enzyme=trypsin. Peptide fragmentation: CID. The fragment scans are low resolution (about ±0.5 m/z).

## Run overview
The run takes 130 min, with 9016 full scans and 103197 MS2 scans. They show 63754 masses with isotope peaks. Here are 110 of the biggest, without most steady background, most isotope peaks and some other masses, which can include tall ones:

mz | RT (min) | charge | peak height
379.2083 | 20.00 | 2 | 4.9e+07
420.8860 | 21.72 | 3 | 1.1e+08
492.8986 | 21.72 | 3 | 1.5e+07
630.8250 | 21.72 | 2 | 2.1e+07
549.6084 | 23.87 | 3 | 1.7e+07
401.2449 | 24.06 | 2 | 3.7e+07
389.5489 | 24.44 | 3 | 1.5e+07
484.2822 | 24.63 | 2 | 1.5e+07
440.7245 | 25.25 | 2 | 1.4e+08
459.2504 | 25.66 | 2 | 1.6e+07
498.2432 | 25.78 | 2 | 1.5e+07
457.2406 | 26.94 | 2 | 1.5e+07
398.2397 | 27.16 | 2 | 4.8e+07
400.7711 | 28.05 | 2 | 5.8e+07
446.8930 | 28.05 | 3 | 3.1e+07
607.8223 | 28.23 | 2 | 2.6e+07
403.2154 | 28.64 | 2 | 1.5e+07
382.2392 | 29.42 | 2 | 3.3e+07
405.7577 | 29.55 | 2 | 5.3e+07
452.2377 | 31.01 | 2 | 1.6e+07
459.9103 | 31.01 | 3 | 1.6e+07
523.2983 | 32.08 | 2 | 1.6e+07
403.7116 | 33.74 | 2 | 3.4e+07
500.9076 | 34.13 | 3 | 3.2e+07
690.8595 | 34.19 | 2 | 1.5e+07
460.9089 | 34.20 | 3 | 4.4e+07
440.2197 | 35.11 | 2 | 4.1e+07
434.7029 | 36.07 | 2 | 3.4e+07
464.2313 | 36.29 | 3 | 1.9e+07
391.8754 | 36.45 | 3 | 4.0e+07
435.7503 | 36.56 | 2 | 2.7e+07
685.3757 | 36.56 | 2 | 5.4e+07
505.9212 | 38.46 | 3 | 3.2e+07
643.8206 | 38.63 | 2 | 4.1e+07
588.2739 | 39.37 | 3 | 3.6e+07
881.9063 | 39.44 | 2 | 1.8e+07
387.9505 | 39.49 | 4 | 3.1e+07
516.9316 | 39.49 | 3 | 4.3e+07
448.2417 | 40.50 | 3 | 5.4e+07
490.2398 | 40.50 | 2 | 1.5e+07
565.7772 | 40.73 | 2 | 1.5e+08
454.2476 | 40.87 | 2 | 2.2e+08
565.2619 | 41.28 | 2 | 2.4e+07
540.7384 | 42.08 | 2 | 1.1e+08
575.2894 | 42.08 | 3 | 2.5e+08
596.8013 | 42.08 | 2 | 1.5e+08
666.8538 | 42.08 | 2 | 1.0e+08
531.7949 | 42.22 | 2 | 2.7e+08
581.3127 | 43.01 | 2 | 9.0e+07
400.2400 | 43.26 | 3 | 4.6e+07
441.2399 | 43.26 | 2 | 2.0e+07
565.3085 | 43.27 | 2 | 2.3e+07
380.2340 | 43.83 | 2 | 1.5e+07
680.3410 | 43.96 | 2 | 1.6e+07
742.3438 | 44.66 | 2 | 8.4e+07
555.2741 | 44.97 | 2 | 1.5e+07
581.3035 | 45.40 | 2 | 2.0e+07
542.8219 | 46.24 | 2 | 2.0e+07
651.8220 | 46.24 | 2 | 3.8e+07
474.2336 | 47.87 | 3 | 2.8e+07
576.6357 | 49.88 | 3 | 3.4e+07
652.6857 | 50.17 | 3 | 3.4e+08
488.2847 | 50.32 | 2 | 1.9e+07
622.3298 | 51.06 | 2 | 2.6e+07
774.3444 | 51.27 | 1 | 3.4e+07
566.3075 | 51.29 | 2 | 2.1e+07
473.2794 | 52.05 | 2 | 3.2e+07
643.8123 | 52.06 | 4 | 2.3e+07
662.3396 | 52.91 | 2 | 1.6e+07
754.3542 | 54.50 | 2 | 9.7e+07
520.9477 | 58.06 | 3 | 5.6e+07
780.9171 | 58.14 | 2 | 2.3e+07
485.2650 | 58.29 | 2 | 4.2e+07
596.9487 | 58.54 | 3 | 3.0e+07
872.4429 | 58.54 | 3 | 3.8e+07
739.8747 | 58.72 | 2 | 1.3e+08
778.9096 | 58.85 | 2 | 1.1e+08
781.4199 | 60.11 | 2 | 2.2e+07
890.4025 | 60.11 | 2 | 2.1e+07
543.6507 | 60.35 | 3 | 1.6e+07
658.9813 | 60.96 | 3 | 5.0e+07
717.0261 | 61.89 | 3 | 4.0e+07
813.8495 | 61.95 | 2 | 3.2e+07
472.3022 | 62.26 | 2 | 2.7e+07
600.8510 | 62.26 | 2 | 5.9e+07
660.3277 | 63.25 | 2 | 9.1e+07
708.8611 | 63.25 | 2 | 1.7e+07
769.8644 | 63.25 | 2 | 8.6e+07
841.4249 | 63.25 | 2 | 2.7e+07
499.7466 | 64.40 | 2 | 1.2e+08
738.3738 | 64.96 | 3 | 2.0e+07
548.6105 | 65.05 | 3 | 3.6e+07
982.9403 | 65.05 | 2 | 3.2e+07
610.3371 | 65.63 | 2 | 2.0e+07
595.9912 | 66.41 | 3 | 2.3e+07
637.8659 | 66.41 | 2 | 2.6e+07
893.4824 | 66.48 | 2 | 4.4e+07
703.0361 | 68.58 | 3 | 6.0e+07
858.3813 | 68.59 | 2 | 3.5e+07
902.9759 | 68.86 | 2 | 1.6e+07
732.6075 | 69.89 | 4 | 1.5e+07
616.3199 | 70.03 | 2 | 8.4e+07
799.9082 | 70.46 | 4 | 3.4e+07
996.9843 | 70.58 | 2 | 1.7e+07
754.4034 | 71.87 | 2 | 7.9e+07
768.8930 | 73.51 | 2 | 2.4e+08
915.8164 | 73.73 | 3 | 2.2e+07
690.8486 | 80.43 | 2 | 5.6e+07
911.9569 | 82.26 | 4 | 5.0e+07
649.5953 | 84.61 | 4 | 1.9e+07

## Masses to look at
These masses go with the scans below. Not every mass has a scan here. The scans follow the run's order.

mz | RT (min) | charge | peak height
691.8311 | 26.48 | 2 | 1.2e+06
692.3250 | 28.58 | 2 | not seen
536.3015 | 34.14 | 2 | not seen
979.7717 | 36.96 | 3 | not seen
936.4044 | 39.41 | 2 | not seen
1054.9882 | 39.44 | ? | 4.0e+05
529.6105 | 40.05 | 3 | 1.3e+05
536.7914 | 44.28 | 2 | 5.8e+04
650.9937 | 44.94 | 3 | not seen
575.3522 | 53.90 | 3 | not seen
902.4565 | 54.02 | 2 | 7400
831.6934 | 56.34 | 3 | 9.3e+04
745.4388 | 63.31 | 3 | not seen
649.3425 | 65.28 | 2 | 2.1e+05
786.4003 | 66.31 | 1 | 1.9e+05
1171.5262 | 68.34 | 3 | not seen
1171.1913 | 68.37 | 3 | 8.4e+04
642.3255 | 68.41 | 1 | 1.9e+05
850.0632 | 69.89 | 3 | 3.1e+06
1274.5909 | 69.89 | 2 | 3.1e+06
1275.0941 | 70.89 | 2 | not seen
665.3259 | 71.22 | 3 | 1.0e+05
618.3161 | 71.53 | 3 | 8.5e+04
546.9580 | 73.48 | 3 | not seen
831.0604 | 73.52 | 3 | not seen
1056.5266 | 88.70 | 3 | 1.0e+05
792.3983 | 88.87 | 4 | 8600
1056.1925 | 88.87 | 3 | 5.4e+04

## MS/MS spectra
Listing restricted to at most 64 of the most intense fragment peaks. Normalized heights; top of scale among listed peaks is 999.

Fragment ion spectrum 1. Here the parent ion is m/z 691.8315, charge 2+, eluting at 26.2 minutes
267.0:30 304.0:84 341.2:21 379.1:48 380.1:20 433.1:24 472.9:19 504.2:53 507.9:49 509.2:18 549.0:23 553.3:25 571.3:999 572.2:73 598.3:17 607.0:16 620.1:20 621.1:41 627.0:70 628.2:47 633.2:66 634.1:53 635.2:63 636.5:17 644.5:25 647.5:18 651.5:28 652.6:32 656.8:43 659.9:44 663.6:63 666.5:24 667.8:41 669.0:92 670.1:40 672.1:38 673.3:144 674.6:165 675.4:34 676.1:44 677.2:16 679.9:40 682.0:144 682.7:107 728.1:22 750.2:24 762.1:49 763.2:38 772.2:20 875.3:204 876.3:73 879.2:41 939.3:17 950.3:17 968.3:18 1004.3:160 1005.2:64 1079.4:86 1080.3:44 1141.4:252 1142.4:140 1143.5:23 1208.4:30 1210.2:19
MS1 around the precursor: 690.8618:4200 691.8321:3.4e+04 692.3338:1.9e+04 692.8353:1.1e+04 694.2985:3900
What each peak is: {"304.0": "y2 +ER", "433.1": "y3 +E", "504.2": "y4 +A", "633.2": "y5 +E", "762.1": "y6 +E", "875.3": "y7 +L", "1004.3": "y8 +E", "1141.4": "y9 +H", "571.3": "y9++", "635.2": "y10++ +Q", "379.1": "b3 +IQH", "621.1": "b5 +EL", "750.2": "b6 +E", "879.2": "b7 +E", "950.3": "b8 +A", "1079.4": "b9 +E", "1208.4": "b10 +E", "682.7": "precursor-H2O++", "876.3": "y7 isotope", "1005.2": "y8 isotope", "1080.3": "b9 isotope", "1142.4": "y9 isotope"}
Assignment: IQHELEEAEER
P(correct): 0.50
Close rivals: LQHELEEAEER, probability 0.50
The I/L forms fit the peaks equally well.

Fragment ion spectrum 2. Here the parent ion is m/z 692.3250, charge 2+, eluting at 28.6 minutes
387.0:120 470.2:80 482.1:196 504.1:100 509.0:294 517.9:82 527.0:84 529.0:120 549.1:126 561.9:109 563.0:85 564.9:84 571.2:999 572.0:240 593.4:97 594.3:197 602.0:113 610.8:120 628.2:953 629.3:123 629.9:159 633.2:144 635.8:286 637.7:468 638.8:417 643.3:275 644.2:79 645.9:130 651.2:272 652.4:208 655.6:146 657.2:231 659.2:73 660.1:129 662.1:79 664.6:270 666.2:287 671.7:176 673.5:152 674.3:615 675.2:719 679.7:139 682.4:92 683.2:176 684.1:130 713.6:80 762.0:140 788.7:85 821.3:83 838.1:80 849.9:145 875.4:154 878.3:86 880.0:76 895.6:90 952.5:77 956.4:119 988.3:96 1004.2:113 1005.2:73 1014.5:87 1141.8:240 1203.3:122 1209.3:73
What each peak is: {"504.1": "y4", "633.2": "y5 +E", "875.4": "y7 +LE", "1004.2": "y8 +E", "571.2": "y9++ +H", "635.8": "y10++ +Q(deam)", "509.0": "b4", "1209.3": "b10", "683.2": "precursor-H2O++", "1005.2": "y8 isotope"}
Assignment: IQ(deam)HELEEAEER
P(correct): 0.50
Close rivals: LQ(deam)HELEEAEER, probability 0.50
The I/L forms fit the peaks equally well.

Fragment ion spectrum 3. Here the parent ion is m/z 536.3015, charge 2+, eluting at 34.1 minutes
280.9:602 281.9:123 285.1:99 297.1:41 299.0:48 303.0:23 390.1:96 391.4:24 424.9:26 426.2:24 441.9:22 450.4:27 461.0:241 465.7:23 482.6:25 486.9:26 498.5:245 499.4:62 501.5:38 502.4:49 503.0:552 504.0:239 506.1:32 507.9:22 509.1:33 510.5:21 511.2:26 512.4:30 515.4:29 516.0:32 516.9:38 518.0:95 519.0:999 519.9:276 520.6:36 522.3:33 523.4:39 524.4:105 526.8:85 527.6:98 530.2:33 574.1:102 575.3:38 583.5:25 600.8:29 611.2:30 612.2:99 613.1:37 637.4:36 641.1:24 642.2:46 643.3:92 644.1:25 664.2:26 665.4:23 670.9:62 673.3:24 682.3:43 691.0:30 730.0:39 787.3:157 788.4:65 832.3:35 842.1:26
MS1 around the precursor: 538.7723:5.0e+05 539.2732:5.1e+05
What each peak is: {"303.0": "y2 +QR", "390.1": "y3 +S", "461.0": "y4 +A", "574.1": "y5 +I", "673.3": "y6 +V", "787.3": "y7 +N", "611.2": "b6", "682.3": "b7 +A", "664.2": "b7-H2O", "285.1": "b3 or y2-H2O", "575.3": "y5 isotope", "788.4": "y7 isotope"}
Assignment: NGINVIASQR
P(correct): 0.99

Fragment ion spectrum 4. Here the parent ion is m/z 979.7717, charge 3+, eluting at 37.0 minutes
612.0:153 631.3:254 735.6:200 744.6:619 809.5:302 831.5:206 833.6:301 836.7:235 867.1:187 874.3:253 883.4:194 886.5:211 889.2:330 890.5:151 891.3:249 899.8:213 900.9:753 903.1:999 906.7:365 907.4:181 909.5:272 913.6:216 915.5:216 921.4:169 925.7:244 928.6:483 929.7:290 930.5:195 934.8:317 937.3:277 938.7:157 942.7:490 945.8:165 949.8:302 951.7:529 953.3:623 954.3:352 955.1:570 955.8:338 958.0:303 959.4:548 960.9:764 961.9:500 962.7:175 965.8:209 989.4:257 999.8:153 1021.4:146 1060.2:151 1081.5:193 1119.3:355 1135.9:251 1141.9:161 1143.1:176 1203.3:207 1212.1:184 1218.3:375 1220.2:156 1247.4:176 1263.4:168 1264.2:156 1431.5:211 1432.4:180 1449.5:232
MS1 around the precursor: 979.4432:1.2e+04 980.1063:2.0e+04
What each peak is: {"631.3": "y6", "831.5": "y8 +AE", "989.4": "y10 +SA", "744.6": "y15++", "900.9": "y18++ +QGQ", "1212.1": "y24++", "903.1": "y26+++ +PW", "1021.4": "b9", "1449.5": "b13"}
Assignment: ETPWHGQGQDQGQGPSQESAAEQGAVEK at M+1
P(correct): 0.25

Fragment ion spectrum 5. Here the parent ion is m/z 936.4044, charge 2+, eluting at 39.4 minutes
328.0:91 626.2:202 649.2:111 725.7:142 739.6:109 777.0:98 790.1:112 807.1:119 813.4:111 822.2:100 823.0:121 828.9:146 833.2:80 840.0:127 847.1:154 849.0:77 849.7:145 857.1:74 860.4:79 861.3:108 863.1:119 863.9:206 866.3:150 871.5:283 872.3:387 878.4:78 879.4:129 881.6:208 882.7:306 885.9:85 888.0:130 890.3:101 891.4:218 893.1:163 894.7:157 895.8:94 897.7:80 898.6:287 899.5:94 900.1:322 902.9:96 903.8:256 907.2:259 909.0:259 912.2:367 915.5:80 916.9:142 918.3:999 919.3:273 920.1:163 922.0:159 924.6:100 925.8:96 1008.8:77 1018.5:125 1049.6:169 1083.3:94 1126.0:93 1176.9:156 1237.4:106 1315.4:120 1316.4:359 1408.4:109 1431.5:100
What each peak is: no assignments
Assignment: none found

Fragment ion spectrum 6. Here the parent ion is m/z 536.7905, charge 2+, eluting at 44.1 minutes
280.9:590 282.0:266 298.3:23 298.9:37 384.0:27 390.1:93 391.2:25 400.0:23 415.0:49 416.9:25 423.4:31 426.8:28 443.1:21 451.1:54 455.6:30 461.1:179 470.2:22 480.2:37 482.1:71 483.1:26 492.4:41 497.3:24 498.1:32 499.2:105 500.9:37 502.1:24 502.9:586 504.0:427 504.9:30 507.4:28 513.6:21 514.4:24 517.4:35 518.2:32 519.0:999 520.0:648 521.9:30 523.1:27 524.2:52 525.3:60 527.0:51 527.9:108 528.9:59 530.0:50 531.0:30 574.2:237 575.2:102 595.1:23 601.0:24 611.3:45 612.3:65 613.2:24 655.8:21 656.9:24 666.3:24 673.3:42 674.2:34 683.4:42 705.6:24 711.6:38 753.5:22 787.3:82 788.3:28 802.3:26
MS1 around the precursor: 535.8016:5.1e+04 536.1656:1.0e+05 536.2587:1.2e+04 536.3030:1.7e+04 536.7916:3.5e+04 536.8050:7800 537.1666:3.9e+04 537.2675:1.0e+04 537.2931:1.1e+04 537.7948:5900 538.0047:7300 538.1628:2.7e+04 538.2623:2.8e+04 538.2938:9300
Compared with scan 3, the neutral mass is about 0.98 Da heavier. Shared peaks include that scan's y3, y4, y5, y6 and y7.
What each peak is: {"390.1": "y3 +SQR", "461.1": "y4 +A", "574.2": "y5 +I", "673.3": "y6 +V", "787.3": "y7 +N", "499.2": "b5", "612.3": "b6 +I", "482.1": "b5-NH3", "666.3": "b7-NH3", "527.9": "precursor-H2O++", "391.2": "y3 isotope", "483.1": "b5-NH3 isotope", "575.2": "y5 isotope", "613.2": "b6 isotope", "788.3": "y7 isotope"}
Assignment: N(deam)GINVIASQR
P(correct): 0.75
Close rivals: NGIN(deam)VIASQR, probability 0.15
The fragments leave the site open.

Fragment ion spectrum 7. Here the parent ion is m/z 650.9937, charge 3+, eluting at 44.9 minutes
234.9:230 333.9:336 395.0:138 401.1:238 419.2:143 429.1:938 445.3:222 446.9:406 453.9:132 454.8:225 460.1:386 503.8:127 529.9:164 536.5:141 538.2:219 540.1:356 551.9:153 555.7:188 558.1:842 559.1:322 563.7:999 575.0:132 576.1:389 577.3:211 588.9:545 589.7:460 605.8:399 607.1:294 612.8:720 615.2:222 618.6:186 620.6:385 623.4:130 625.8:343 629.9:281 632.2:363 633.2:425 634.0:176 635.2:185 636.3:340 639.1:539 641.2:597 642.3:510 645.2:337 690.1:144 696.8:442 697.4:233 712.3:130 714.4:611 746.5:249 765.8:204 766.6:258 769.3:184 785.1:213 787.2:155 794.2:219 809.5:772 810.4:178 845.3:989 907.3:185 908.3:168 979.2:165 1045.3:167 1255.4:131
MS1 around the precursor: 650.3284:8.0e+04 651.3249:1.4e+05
What each peak is: {"460.1": "y4", "907.3": "y8", "714.4": "y13++", "765.8": "y14++ +C", "809.5": "y15++ +S", "540.1": "y15+++", "563.7": "y16+++ +A", "612.8": "y17+++ +F", "333.9": "b3 +DFA", "1255.4": "b12", "696.8": "b13++ +H", "746.5": "b14++ +V", "234.9": "a2", "845.3": "b8 or b16++", "645.2": "precursor-H2O+++"}
Assignment: DFASCHLAQAPNHVVVSR
P(correct): 0.99

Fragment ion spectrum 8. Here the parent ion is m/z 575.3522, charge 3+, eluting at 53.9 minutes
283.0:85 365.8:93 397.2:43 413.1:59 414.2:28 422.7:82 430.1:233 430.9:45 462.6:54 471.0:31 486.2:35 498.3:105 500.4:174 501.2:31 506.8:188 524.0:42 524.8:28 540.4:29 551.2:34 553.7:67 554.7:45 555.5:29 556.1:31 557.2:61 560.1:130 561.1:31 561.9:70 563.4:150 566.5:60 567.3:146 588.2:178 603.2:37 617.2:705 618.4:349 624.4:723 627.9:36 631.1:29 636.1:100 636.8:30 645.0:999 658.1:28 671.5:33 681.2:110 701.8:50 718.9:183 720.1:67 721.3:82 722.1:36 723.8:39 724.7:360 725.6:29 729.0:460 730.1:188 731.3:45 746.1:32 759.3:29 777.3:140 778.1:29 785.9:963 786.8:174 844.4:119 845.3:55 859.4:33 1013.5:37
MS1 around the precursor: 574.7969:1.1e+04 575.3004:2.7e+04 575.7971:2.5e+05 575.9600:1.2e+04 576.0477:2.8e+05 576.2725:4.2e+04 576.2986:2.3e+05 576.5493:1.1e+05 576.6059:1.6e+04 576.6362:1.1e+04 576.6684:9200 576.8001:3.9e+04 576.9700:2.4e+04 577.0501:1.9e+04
What each peak is: no assignments
Assignment: none found

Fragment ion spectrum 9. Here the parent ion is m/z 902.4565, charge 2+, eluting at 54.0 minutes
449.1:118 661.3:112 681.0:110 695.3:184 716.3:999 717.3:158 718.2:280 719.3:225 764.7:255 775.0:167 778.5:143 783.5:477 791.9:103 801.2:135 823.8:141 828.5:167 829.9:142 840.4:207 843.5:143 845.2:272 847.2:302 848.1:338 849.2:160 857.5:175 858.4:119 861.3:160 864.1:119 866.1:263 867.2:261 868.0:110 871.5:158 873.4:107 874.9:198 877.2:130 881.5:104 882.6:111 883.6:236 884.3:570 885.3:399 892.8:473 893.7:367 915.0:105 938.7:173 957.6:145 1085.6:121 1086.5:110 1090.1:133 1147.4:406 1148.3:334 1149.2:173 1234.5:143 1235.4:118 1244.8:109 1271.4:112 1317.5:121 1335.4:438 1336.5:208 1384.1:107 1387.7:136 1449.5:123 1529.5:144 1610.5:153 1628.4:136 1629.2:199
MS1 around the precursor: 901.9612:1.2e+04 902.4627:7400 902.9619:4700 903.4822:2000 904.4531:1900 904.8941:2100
What each peak is: {"661.3": "y6", "718.2": "y7 +G", "847.2": "y8 +Q(deam)", "1147.4": "y12", "1234.5": "y13 +S", "1335.4": "y14 +T", "1529.5": "b17", "1317.5": "y14-H2O", "695.3": "b8-H2O", "1610.5": "b18-H2O", "892.8": "precursor-H2O++", "1148.3": "y12 isotope", "1235.4": "y13 isotope", "1336.5": "y14 isotope"}
Assignment: AIAVLTSGGDAQ(deam)GMNAAVR at M+1
P(correct): 0.80
Close rivals: AIAVLTSGGDAQGMN(deam)AAVR at M+1, probability 0.05

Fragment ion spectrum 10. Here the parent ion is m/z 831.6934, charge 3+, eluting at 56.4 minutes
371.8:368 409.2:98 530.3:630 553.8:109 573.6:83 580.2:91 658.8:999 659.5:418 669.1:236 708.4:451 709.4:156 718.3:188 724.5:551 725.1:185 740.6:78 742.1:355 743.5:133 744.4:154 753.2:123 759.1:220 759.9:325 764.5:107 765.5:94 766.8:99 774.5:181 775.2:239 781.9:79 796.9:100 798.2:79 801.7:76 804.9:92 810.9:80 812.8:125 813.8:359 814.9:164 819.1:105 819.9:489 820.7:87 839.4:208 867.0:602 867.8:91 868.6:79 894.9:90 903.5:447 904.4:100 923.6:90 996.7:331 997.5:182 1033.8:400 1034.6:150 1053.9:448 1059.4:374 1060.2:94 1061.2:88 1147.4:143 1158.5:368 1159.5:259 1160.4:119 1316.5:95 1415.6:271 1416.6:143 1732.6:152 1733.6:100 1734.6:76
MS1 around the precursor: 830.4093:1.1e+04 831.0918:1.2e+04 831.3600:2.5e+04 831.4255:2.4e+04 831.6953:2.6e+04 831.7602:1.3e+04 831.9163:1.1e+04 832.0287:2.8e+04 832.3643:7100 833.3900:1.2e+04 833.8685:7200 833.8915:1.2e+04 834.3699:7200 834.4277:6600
What each peak is: {"718.3": "y11++", "903.5": "y14++ +QEN", "996.7": "y15++ +W", "1053.9": "y16++ +N", "669.1": "y10++ or b6-H2O", "775.2": "y12++ or b13++", "839.4": "y13++ or b14++"}
Assignment: EAGENWQENPETYEDSFYKR at M+1
P(correct): 0.65
Close rivals: EAGEN(deam)WQENPETYEDSFYKR, probability 0.15

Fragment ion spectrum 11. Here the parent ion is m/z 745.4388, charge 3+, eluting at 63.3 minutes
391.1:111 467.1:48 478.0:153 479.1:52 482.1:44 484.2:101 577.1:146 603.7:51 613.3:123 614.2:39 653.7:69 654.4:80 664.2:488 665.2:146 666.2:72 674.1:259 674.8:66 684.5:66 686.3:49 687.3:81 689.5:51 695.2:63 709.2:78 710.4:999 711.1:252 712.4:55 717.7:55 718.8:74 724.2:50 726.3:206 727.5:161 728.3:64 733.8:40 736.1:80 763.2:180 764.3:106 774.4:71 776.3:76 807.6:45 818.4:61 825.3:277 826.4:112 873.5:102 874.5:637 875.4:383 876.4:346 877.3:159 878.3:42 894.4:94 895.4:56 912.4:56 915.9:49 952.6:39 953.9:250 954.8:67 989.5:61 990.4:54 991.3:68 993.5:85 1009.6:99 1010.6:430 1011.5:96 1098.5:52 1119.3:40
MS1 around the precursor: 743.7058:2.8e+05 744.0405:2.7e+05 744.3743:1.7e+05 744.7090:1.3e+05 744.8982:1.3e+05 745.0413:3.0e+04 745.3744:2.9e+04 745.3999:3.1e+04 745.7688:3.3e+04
What each peak is: {"818.4": "y7", "613.3": "b6", "684.5": "b7 +A", "1010.6": "y9-H2O", "614.2": "b6 isotope", "1011.5": "y9-H2O isotope"}
Assignment: IPISTTAPPIQSPLPVIPHQK
P(correct): 0.45

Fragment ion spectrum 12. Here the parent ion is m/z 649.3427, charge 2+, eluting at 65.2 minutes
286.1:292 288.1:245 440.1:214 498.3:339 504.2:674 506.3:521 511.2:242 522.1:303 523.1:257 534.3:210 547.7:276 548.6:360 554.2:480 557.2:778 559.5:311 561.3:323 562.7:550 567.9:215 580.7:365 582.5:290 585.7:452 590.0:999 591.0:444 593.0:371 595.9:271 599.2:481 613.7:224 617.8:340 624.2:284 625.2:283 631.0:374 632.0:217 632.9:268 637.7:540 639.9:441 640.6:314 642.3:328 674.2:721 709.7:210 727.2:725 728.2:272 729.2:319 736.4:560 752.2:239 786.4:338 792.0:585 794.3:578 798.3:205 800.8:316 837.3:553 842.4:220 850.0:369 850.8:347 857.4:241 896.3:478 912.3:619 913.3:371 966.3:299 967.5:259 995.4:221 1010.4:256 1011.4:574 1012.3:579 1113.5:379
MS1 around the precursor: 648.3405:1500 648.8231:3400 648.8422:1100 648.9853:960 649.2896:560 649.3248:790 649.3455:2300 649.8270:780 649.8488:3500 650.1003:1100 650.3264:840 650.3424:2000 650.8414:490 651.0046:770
What each peak is: {"288.1": "y2 +LR", "504.2": "y4 +TD", "674.2": "y6 +GI", "837.3": "y7 +Y", "966.3": "y8 +Q(deam)", "1113.5": "y9 +F", "557.2": "y9++", "593.0": "y10++ +A", "624.2": "b5", "794.3": "b7 +GI", "1010.4": "b9 +TD", "639.9": "precursor-H2O++"}
Assignment: IAFQ(deam)YGITDLR
P(correct): 0.99

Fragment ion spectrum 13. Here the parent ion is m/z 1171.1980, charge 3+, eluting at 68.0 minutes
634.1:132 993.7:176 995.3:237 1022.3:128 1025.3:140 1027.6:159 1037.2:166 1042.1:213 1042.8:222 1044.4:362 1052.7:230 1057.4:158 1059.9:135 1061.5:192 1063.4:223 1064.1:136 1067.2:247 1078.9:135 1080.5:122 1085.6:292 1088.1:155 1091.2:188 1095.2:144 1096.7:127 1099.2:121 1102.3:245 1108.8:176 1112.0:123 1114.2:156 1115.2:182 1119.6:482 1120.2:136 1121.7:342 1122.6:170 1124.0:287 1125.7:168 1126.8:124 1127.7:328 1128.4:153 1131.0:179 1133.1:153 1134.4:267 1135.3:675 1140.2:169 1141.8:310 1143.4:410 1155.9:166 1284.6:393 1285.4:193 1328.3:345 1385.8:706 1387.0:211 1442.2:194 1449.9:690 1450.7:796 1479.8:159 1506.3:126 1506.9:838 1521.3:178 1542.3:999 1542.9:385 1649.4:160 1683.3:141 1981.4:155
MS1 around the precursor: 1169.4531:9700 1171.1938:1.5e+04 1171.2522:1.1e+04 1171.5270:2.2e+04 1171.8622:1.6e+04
What each peak is: {"1141.8": "y10", "1044.4": "y19++", "1284.6": "y23++", "1328.3": "y24++ +S", "1385.8": "y25++ +D", "1449.9": "y26++ +E", "1506.9": "y27++ +I", "1542.3": "y28++ +A", "1061.5": "y29+++ +V", "1649.4": "y30++ +D", "1078.9": "b19++", "1114.2": "b20++ +A", "1683.3": "b31++"}
Assignment: LTDVAIEDSGEYMC(cam)EAQNEAGSDHC(cam)TGIVIVK
P(correct): 0.90

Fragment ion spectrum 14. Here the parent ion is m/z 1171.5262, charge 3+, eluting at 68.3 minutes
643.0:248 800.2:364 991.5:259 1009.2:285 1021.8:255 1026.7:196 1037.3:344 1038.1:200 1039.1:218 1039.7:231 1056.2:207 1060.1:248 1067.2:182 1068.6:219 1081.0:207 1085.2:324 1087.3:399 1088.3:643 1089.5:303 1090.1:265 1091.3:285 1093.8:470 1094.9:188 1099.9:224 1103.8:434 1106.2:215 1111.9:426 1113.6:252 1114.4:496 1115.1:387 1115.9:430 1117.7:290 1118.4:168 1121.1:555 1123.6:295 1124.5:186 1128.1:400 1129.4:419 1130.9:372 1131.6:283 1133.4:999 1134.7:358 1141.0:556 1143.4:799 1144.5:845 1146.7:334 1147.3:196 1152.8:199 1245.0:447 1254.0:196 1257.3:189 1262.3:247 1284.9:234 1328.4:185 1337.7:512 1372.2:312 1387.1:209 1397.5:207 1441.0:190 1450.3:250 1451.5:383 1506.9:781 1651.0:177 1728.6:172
What each peak is: {"1026.7": "y9", "1284.9": "y23++", "1328.4": "y24++ +S", "1450.3": "y26++ +ED", "1506.9": "y27++ +I", "1099.9": "y30+++ +DVA", "1114.4": "b20++", "1123.6": "y10-H2O", "1133.4": "b21-H2O++ or y31+++", "1124.5": "y10-H2O isotope"}
Assignment: LTDVAIEDSGEYMC(cam)EAQNEAGSDHC(cam)TGIVIVK at M+1
P(correct): 0.60
Close rivals: LTDVAIEDSGEYMC(cam)EAQ(deam)NEAGSDHC(cam)TGIVIVK, probability 0.05
Either deamidation, or the instrument picked a heavier isotope.

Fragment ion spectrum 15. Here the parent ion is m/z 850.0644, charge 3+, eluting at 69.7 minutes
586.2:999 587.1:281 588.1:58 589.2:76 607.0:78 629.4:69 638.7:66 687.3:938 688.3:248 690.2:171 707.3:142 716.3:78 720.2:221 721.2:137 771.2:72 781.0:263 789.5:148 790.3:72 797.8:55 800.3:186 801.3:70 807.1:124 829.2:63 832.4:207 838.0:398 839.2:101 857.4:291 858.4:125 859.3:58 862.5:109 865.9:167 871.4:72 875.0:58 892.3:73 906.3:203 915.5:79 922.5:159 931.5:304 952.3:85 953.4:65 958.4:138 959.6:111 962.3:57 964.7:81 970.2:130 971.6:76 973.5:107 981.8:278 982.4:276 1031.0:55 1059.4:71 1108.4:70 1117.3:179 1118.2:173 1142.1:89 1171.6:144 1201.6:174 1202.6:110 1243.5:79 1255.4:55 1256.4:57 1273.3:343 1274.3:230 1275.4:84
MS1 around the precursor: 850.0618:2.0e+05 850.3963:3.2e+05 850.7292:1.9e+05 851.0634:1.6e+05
What each peak is: {"586.2": "y5", "687.3": "y6 +T", "800.3": "y7 +L", "857.4": "y8 +G", "958.4": "y9 +T", "1059.4": "y10 +T", "716.3": "y14++", "871.4": "y16++ +YF", "971.6": "y18++ +LS", "607.0": "b5", "720.2": "b6 +L", "807.1": "b7 +S", "970.2": "b8 +Y", "1117.3": "b9 +F", "1273.3": "b11 +GV", "875.0": "b16++", "931.5": "b17++ +L", "981.8": "b18++ +T", "1201.6": "b22++", "862.5": "y16-H2O++", "962.3": "y18-H2O++", "589.2": "b5-H2O", "952.3": "b8-H2O", "1255.4": "b11-H2O", "865.9": "b16-H2O++", "922.5": "b17-H2O++", "587.1": "y5 isotope", "688.3": "y6 isotope", "801.3": "y7 isotope", "858.4": "y8 isotope", "953.4": "b8-H2O isotope", "1274.3": "b11 isotope"}
Assignment: STEEC(cam)LSYFGVSETTGLTPDQVK
P(correct): 0.99

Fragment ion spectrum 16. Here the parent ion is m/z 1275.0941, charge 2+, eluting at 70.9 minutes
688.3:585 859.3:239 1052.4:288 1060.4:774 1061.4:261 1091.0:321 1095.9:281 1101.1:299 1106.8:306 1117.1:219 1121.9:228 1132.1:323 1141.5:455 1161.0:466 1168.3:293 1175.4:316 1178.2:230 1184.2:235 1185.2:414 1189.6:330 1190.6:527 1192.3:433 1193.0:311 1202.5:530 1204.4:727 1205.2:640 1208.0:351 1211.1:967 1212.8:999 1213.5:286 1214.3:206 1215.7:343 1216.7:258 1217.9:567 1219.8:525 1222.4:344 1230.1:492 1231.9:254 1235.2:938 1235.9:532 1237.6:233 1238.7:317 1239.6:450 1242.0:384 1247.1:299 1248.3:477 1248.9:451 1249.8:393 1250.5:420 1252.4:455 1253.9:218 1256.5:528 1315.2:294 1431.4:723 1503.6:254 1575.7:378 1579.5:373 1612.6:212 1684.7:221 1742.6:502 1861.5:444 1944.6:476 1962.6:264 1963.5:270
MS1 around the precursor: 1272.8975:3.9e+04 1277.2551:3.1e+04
What each peak is: {"688.3": "y6", "1060.4": "y10", "1189.6": "y11 +E", "1579.5": "y15", "1742.6": "y16 +Y", "1052.4": "y19++ +C(cam)LS", "1231.9": "y22++ +TEE", "1117.1": "b9", "1861.5": "b17", "1962.6": "b18 +T", "1061.4": "y10 isotope", "1963.5": "b18 isotope"}
Assignment: STEEC(cam)LSYFGVSETTGLTPDQ(deam)VK
P(correct): 0.30

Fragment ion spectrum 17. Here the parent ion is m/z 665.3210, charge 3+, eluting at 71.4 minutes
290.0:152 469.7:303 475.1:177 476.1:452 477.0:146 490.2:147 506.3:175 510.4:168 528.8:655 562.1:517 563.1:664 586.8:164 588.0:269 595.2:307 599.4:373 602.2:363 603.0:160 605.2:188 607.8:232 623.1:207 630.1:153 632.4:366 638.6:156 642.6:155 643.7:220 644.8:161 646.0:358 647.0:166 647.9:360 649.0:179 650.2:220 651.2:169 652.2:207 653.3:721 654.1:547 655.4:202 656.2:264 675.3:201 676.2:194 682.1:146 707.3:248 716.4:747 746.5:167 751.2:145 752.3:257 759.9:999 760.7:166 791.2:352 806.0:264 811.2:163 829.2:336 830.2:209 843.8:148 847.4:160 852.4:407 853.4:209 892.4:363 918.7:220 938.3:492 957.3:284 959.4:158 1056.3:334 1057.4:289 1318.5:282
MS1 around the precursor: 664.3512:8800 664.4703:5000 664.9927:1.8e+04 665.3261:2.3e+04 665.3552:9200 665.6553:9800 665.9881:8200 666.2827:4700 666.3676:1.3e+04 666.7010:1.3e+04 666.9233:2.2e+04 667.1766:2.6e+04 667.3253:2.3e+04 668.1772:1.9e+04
What each peak is: {"290.0": "y2 +DR", "476.1": "y4 +N(deam)A", "563.1": "y5 +S", "791.2": "y7 +DI", "938.3": "y8 +F", "469.7": "y8++", "632.4": "y12++", "918.7": "y19++", "588.0": "b7", "829.2": "b10 +AAV", "957.3": "b12 +GA", "1056.3": "b13 +V", "528.8": "b13++", "602.2": "b14++ +F", "1318.5": "b15 +D", "716.4": "b16++ +I", "759.9": "b17++ +S", "707.3": "b16-H2O++", "843.8": "b19-H2O++", "477.0": "y4 isotope", "830.2": "b10 isotope"}
Assignment: GTGGVDTAAVGAVFDISN(deam)ADR
P(correct): 0.90

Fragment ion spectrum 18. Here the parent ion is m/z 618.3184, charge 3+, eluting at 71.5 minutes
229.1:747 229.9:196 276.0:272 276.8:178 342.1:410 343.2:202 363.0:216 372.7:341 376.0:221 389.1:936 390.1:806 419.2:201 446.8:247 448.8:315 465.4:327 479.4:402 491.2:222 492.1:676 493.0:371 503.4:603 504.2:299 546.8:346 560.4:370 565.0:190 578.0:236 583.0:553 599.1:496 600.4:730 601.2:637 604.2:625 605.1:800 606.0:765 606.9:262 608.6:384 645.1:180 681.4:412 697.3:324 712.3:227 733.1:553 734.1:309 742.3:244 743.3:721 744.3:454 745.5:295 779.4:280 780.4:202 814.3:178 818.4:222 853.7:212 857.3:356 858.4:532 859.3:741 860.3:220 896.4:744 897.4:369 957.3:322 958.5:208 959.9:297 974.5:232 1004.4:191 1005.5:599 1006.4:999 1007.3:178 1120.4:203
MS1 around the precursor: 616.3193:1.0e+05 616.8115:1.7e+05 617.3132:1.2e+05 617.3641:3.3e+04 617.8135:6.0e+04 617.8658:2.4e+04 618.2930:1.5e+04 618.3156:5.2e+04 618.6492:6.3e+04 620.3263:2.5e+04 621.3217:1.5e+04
What each peak is: {"363.0": "y3 +TDK", "492.1": "y4 +E", "605.1": "y5 +L", "733.1": "y6 +Q", "896.4": "y7 +Y", "448.8": "y7++", "743.3": "b6", "957.3": "b8 +TL", "479.4": "b8++", "1120.4": "b9 +Y", "681.4": "b11++ +QL", "853.7": "b14++ +ETD", "818.4": "y13-H2O++", "734.1": "y6 isotope", "744.3": "b6 isotope", "897.4": "y7 isotope", "958.5": "b8 isotope"}
Assignment: AKELWDTLYQLETDK
P(correct): 0.98

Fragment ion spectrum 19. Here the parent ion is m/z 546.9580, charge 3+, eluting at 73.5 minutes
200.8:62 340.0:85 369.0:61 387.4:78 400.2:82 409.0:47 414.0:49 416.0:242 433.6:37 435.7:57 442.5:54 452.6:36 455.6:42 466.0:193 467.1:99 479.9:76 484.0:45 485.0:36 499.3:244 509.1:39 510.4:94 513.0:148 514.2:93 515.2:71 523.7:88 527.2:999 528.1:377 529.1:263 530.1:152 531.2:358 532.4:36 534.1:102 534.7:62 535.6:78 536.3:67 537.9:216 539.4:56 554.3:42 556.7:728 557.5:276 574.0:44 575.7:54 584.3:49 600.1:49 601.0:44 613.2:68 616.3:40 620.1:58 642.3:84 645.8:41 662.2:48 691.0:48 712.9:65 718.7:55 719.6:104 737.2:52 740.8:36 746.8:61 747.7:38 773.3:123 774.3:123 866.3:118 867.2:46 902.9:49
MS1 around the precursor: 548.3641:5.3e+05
What each peak is: {"400.2": "y4", "642.3": "y6 +EL", "773.3": "y7 +M", "556.7": "y10++ +PLE", "414.0": "b4", "527.2": "b5 +I", "866.3": "b8 +PLE", "433.6": "b8++", "746.8": "b14++", "499.3": "b9++ or y9-H2O++", "528.1": "b5 isotope", "867.2": "b8 isotope"}
Assignment: MAPNIPLEMELPGVK
P(correct): 0.99

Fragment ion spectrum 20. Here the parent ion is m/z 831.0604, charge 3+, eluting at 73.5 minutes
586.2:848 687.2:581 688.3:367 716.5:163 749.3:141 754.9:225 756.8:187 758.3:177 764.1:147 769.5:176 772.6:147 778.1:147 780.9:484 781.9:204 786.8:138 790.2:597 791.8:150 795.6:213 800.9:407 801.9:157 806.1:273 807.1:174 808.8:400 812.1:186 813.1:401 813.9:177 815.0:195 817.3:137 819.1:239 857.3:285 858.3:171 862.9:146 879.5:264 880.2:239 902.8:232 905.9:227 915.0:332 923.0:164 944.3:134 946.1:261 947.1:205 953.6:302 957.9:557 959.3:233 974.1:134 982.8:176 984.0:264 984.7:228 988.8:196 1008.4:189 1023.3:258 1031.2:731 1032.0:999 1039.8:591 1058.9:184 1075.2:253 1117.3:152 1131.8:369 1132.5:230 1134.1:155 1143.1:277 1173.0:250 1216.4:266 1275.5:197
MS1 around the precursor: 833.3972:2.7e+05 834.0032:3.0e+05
Against scan 15, this peptide measures about 57.01 Da lighter. Recurring here: that scan's y5, y6 and y8. Moved by the same mass, divided by the ion's charge: that scan's b11 to 1216.4, b17++ to 902.8, b18++ to 953.6, b22++ to 1173.0.
What each peak is: {"586.2": "y5", "687.2": "y6 +T", "857.3": "y8 +GL", "1275.5": "y12", "790.2": "y15++ +FGV", "915.0": "y17++ +SY", "1117.3": "b10", "1216.4": "b11 +V", "902.8": "b17++", "953.6": "b18++ +T", "1173.0": "b22++", "808.8": "b15-H2O++", "858.3": "y8 isotope"}
Assignment: STEECLSYFGVSETTGLTPDQVK
P(correct): 0.85

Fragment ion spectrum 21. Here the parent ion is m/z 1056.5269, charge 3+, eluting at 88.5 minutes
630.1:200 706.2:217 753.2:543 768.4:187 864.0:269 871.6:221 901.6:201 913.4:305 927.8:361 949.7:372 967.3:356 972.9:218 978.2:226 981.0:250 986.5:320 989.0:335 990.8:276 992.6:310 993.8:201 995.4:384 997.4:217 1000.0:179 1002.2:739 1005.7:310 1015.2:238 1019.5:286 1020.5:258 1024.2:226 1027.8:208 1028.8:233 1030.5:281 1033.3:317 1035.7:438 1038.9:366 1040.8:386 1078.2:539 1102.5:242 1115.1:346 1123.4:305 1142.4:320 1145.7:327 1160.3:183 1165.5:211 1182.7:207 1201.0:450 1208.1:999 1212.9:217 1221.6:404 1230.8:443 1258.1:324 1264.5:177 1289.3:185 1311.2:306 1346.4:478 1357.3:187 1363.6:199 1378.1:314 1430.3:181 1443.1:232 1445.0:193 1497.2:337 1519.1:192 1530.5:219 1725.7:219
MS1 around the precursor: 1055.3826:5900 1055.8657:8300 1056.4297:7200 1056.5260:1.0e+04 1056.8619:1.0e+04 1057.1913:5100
What each peak is: {"1221.6": "y10", "967.3": "y16++", "995.4": "y17++ +G", "1102.5": "y19++ +TL", "1208.1": "y21++ +PL", "753.2": "b7", "1725.7": "b16", "1201.0": "b22++", "1264.5": "b23++ +Q", "1346.4": "b24++ +Y"}
Assignment: THTQDAVPLTLGQEFSGYVQQVQYAMVR at M+1
P(correct): 0.45
Close rivals: THTQDAVPLTLGQEFSGYVQQVQ(deam)YAMVR, probability 0.05
Either deamidation, or the instrument picked a heavier isotope.

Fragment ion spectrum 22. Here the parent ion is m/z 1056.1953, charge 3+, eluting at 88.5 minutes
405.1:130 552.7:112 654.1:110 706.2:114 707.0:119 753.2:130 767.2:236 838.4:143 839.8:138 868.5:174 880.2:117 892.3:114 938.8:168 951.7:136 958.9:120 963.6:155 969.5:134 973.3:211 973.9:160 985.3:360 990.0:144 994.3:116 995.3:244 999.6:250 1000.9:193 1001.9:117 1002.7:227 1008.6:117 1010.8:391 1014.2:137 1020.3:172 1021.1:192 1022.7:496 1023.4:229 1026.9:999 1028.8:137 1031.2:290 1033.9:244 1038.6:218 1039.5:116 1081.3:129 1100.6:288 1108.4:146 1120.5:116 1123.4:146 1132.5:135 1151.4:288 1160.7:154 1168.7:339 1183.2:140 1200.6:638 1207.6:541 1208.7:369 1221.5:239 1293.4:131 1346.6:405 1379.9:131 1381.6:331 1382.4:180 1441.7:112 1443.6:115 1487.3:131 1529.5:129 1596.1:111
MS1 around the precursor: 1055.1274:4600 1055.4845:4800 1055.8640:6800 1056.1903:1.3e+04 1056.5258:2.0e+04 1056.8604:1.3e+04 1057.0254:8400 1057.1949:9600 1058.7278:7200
What each peak is: {"405.1": "y3 +MVR", "767.2": "y6 +QYA", "994.3": "y8 +QV", "1221.5": "y10 +VQ", "1441.7": "y12 +GY", "838.4": "y14++ +FS", "1207.6": "y21++", "654.1": "b6", "753.2": "b7 +V", "963.6": "b9 +PL", "892.3": "b17++", "973.9": "b18++ +Y", "1023.4": "b19++ +V", "1151.4": "b21++ +QQ", "1200.6": "b22++ +V", "1346.6": "b24++ +QY", "1381.6": "b25++ +A", "1160.7": "b11-NH3", "1014.2": "b19-H2O++"}
Assignment: THTQDAVPLTLGQEFSGYVQQVQYAMVR
P(correct): 0.99

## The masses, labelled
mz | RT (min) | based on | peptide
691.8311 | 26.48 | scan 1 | IQHELEEAEER (I or L uncertain)
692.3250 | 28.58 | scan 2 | IQ(deam)HELEEAEER (I or L uncertain)
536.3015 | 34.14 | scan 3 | NGINVIASQR
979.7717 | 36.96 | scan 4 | ETPWHGQGQDQGQGPSQESAAEQGAVEK at M+1 (only a guess)
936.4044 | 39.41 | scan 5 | unknown
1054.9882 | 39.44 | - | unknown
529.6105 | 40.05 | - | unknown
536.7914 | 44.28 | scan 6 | N(deam)GINVIASQR (site uncertain)
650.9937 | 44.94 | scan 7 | DFASCHLAQAPNHVVVSR
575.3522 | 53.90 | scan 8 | unknown
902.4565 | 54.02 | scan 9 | AIAVLTSGGDAQ(deam)GMNAAVR at M+1 (uncertain)
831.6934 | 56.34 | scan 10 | EAGENWQENPETYEDSFYKR at M+1 (modification uncertain)
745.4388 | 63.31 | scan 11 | IPISTTAPPIQSPLPVIPHQK (only a guess)
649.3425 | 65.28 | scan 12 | IAFQ(deam)YGITDLR
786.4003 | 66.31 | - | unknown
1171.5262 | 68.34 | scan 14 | LTDVAIEDSGEYMC(cam)EAQNEAGSDHC(cam)TGIVIVK at M+1 (uncertain)
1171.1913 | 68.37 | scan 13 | LTDVAIEDSGEYMC(cam)EAQNEAGSDHC(cam)TGIVIVK
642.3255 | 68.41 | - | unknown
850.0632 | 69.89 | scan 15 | STEEC(cam)LSYFGVSETTGLTPDQVK
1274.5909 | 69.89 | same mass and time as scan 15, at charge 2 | STEEC(cam)LSYFGVSETTGLTPDQVK
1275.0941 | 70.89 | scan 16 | STEEC(cam)LSYFGVSETTGLTPDQ(deam)VK (only a guess)
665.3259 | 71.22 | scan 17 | GTGGVDTAAVGAVFDISN(deam)ADR
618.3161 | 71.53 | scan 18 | AKELWDTLYQLETDK
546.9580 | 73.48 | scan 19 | MAPNIPLEMELPGVK
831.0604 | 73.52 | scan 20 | STEECLSYFGVSETTGLTPDQVK
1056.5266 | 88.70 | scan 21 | THTQDAVPLTLGQEFSGYVQQVQYAMVR at M+1 (only a guess)
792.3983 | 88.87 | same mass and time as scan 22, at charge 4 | THTQDAVPLTLGQEFSGYVQQVQYAMVR
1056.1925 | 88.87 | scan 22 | THTQDAVPLTLGQEFSGYVQQVQYAMVR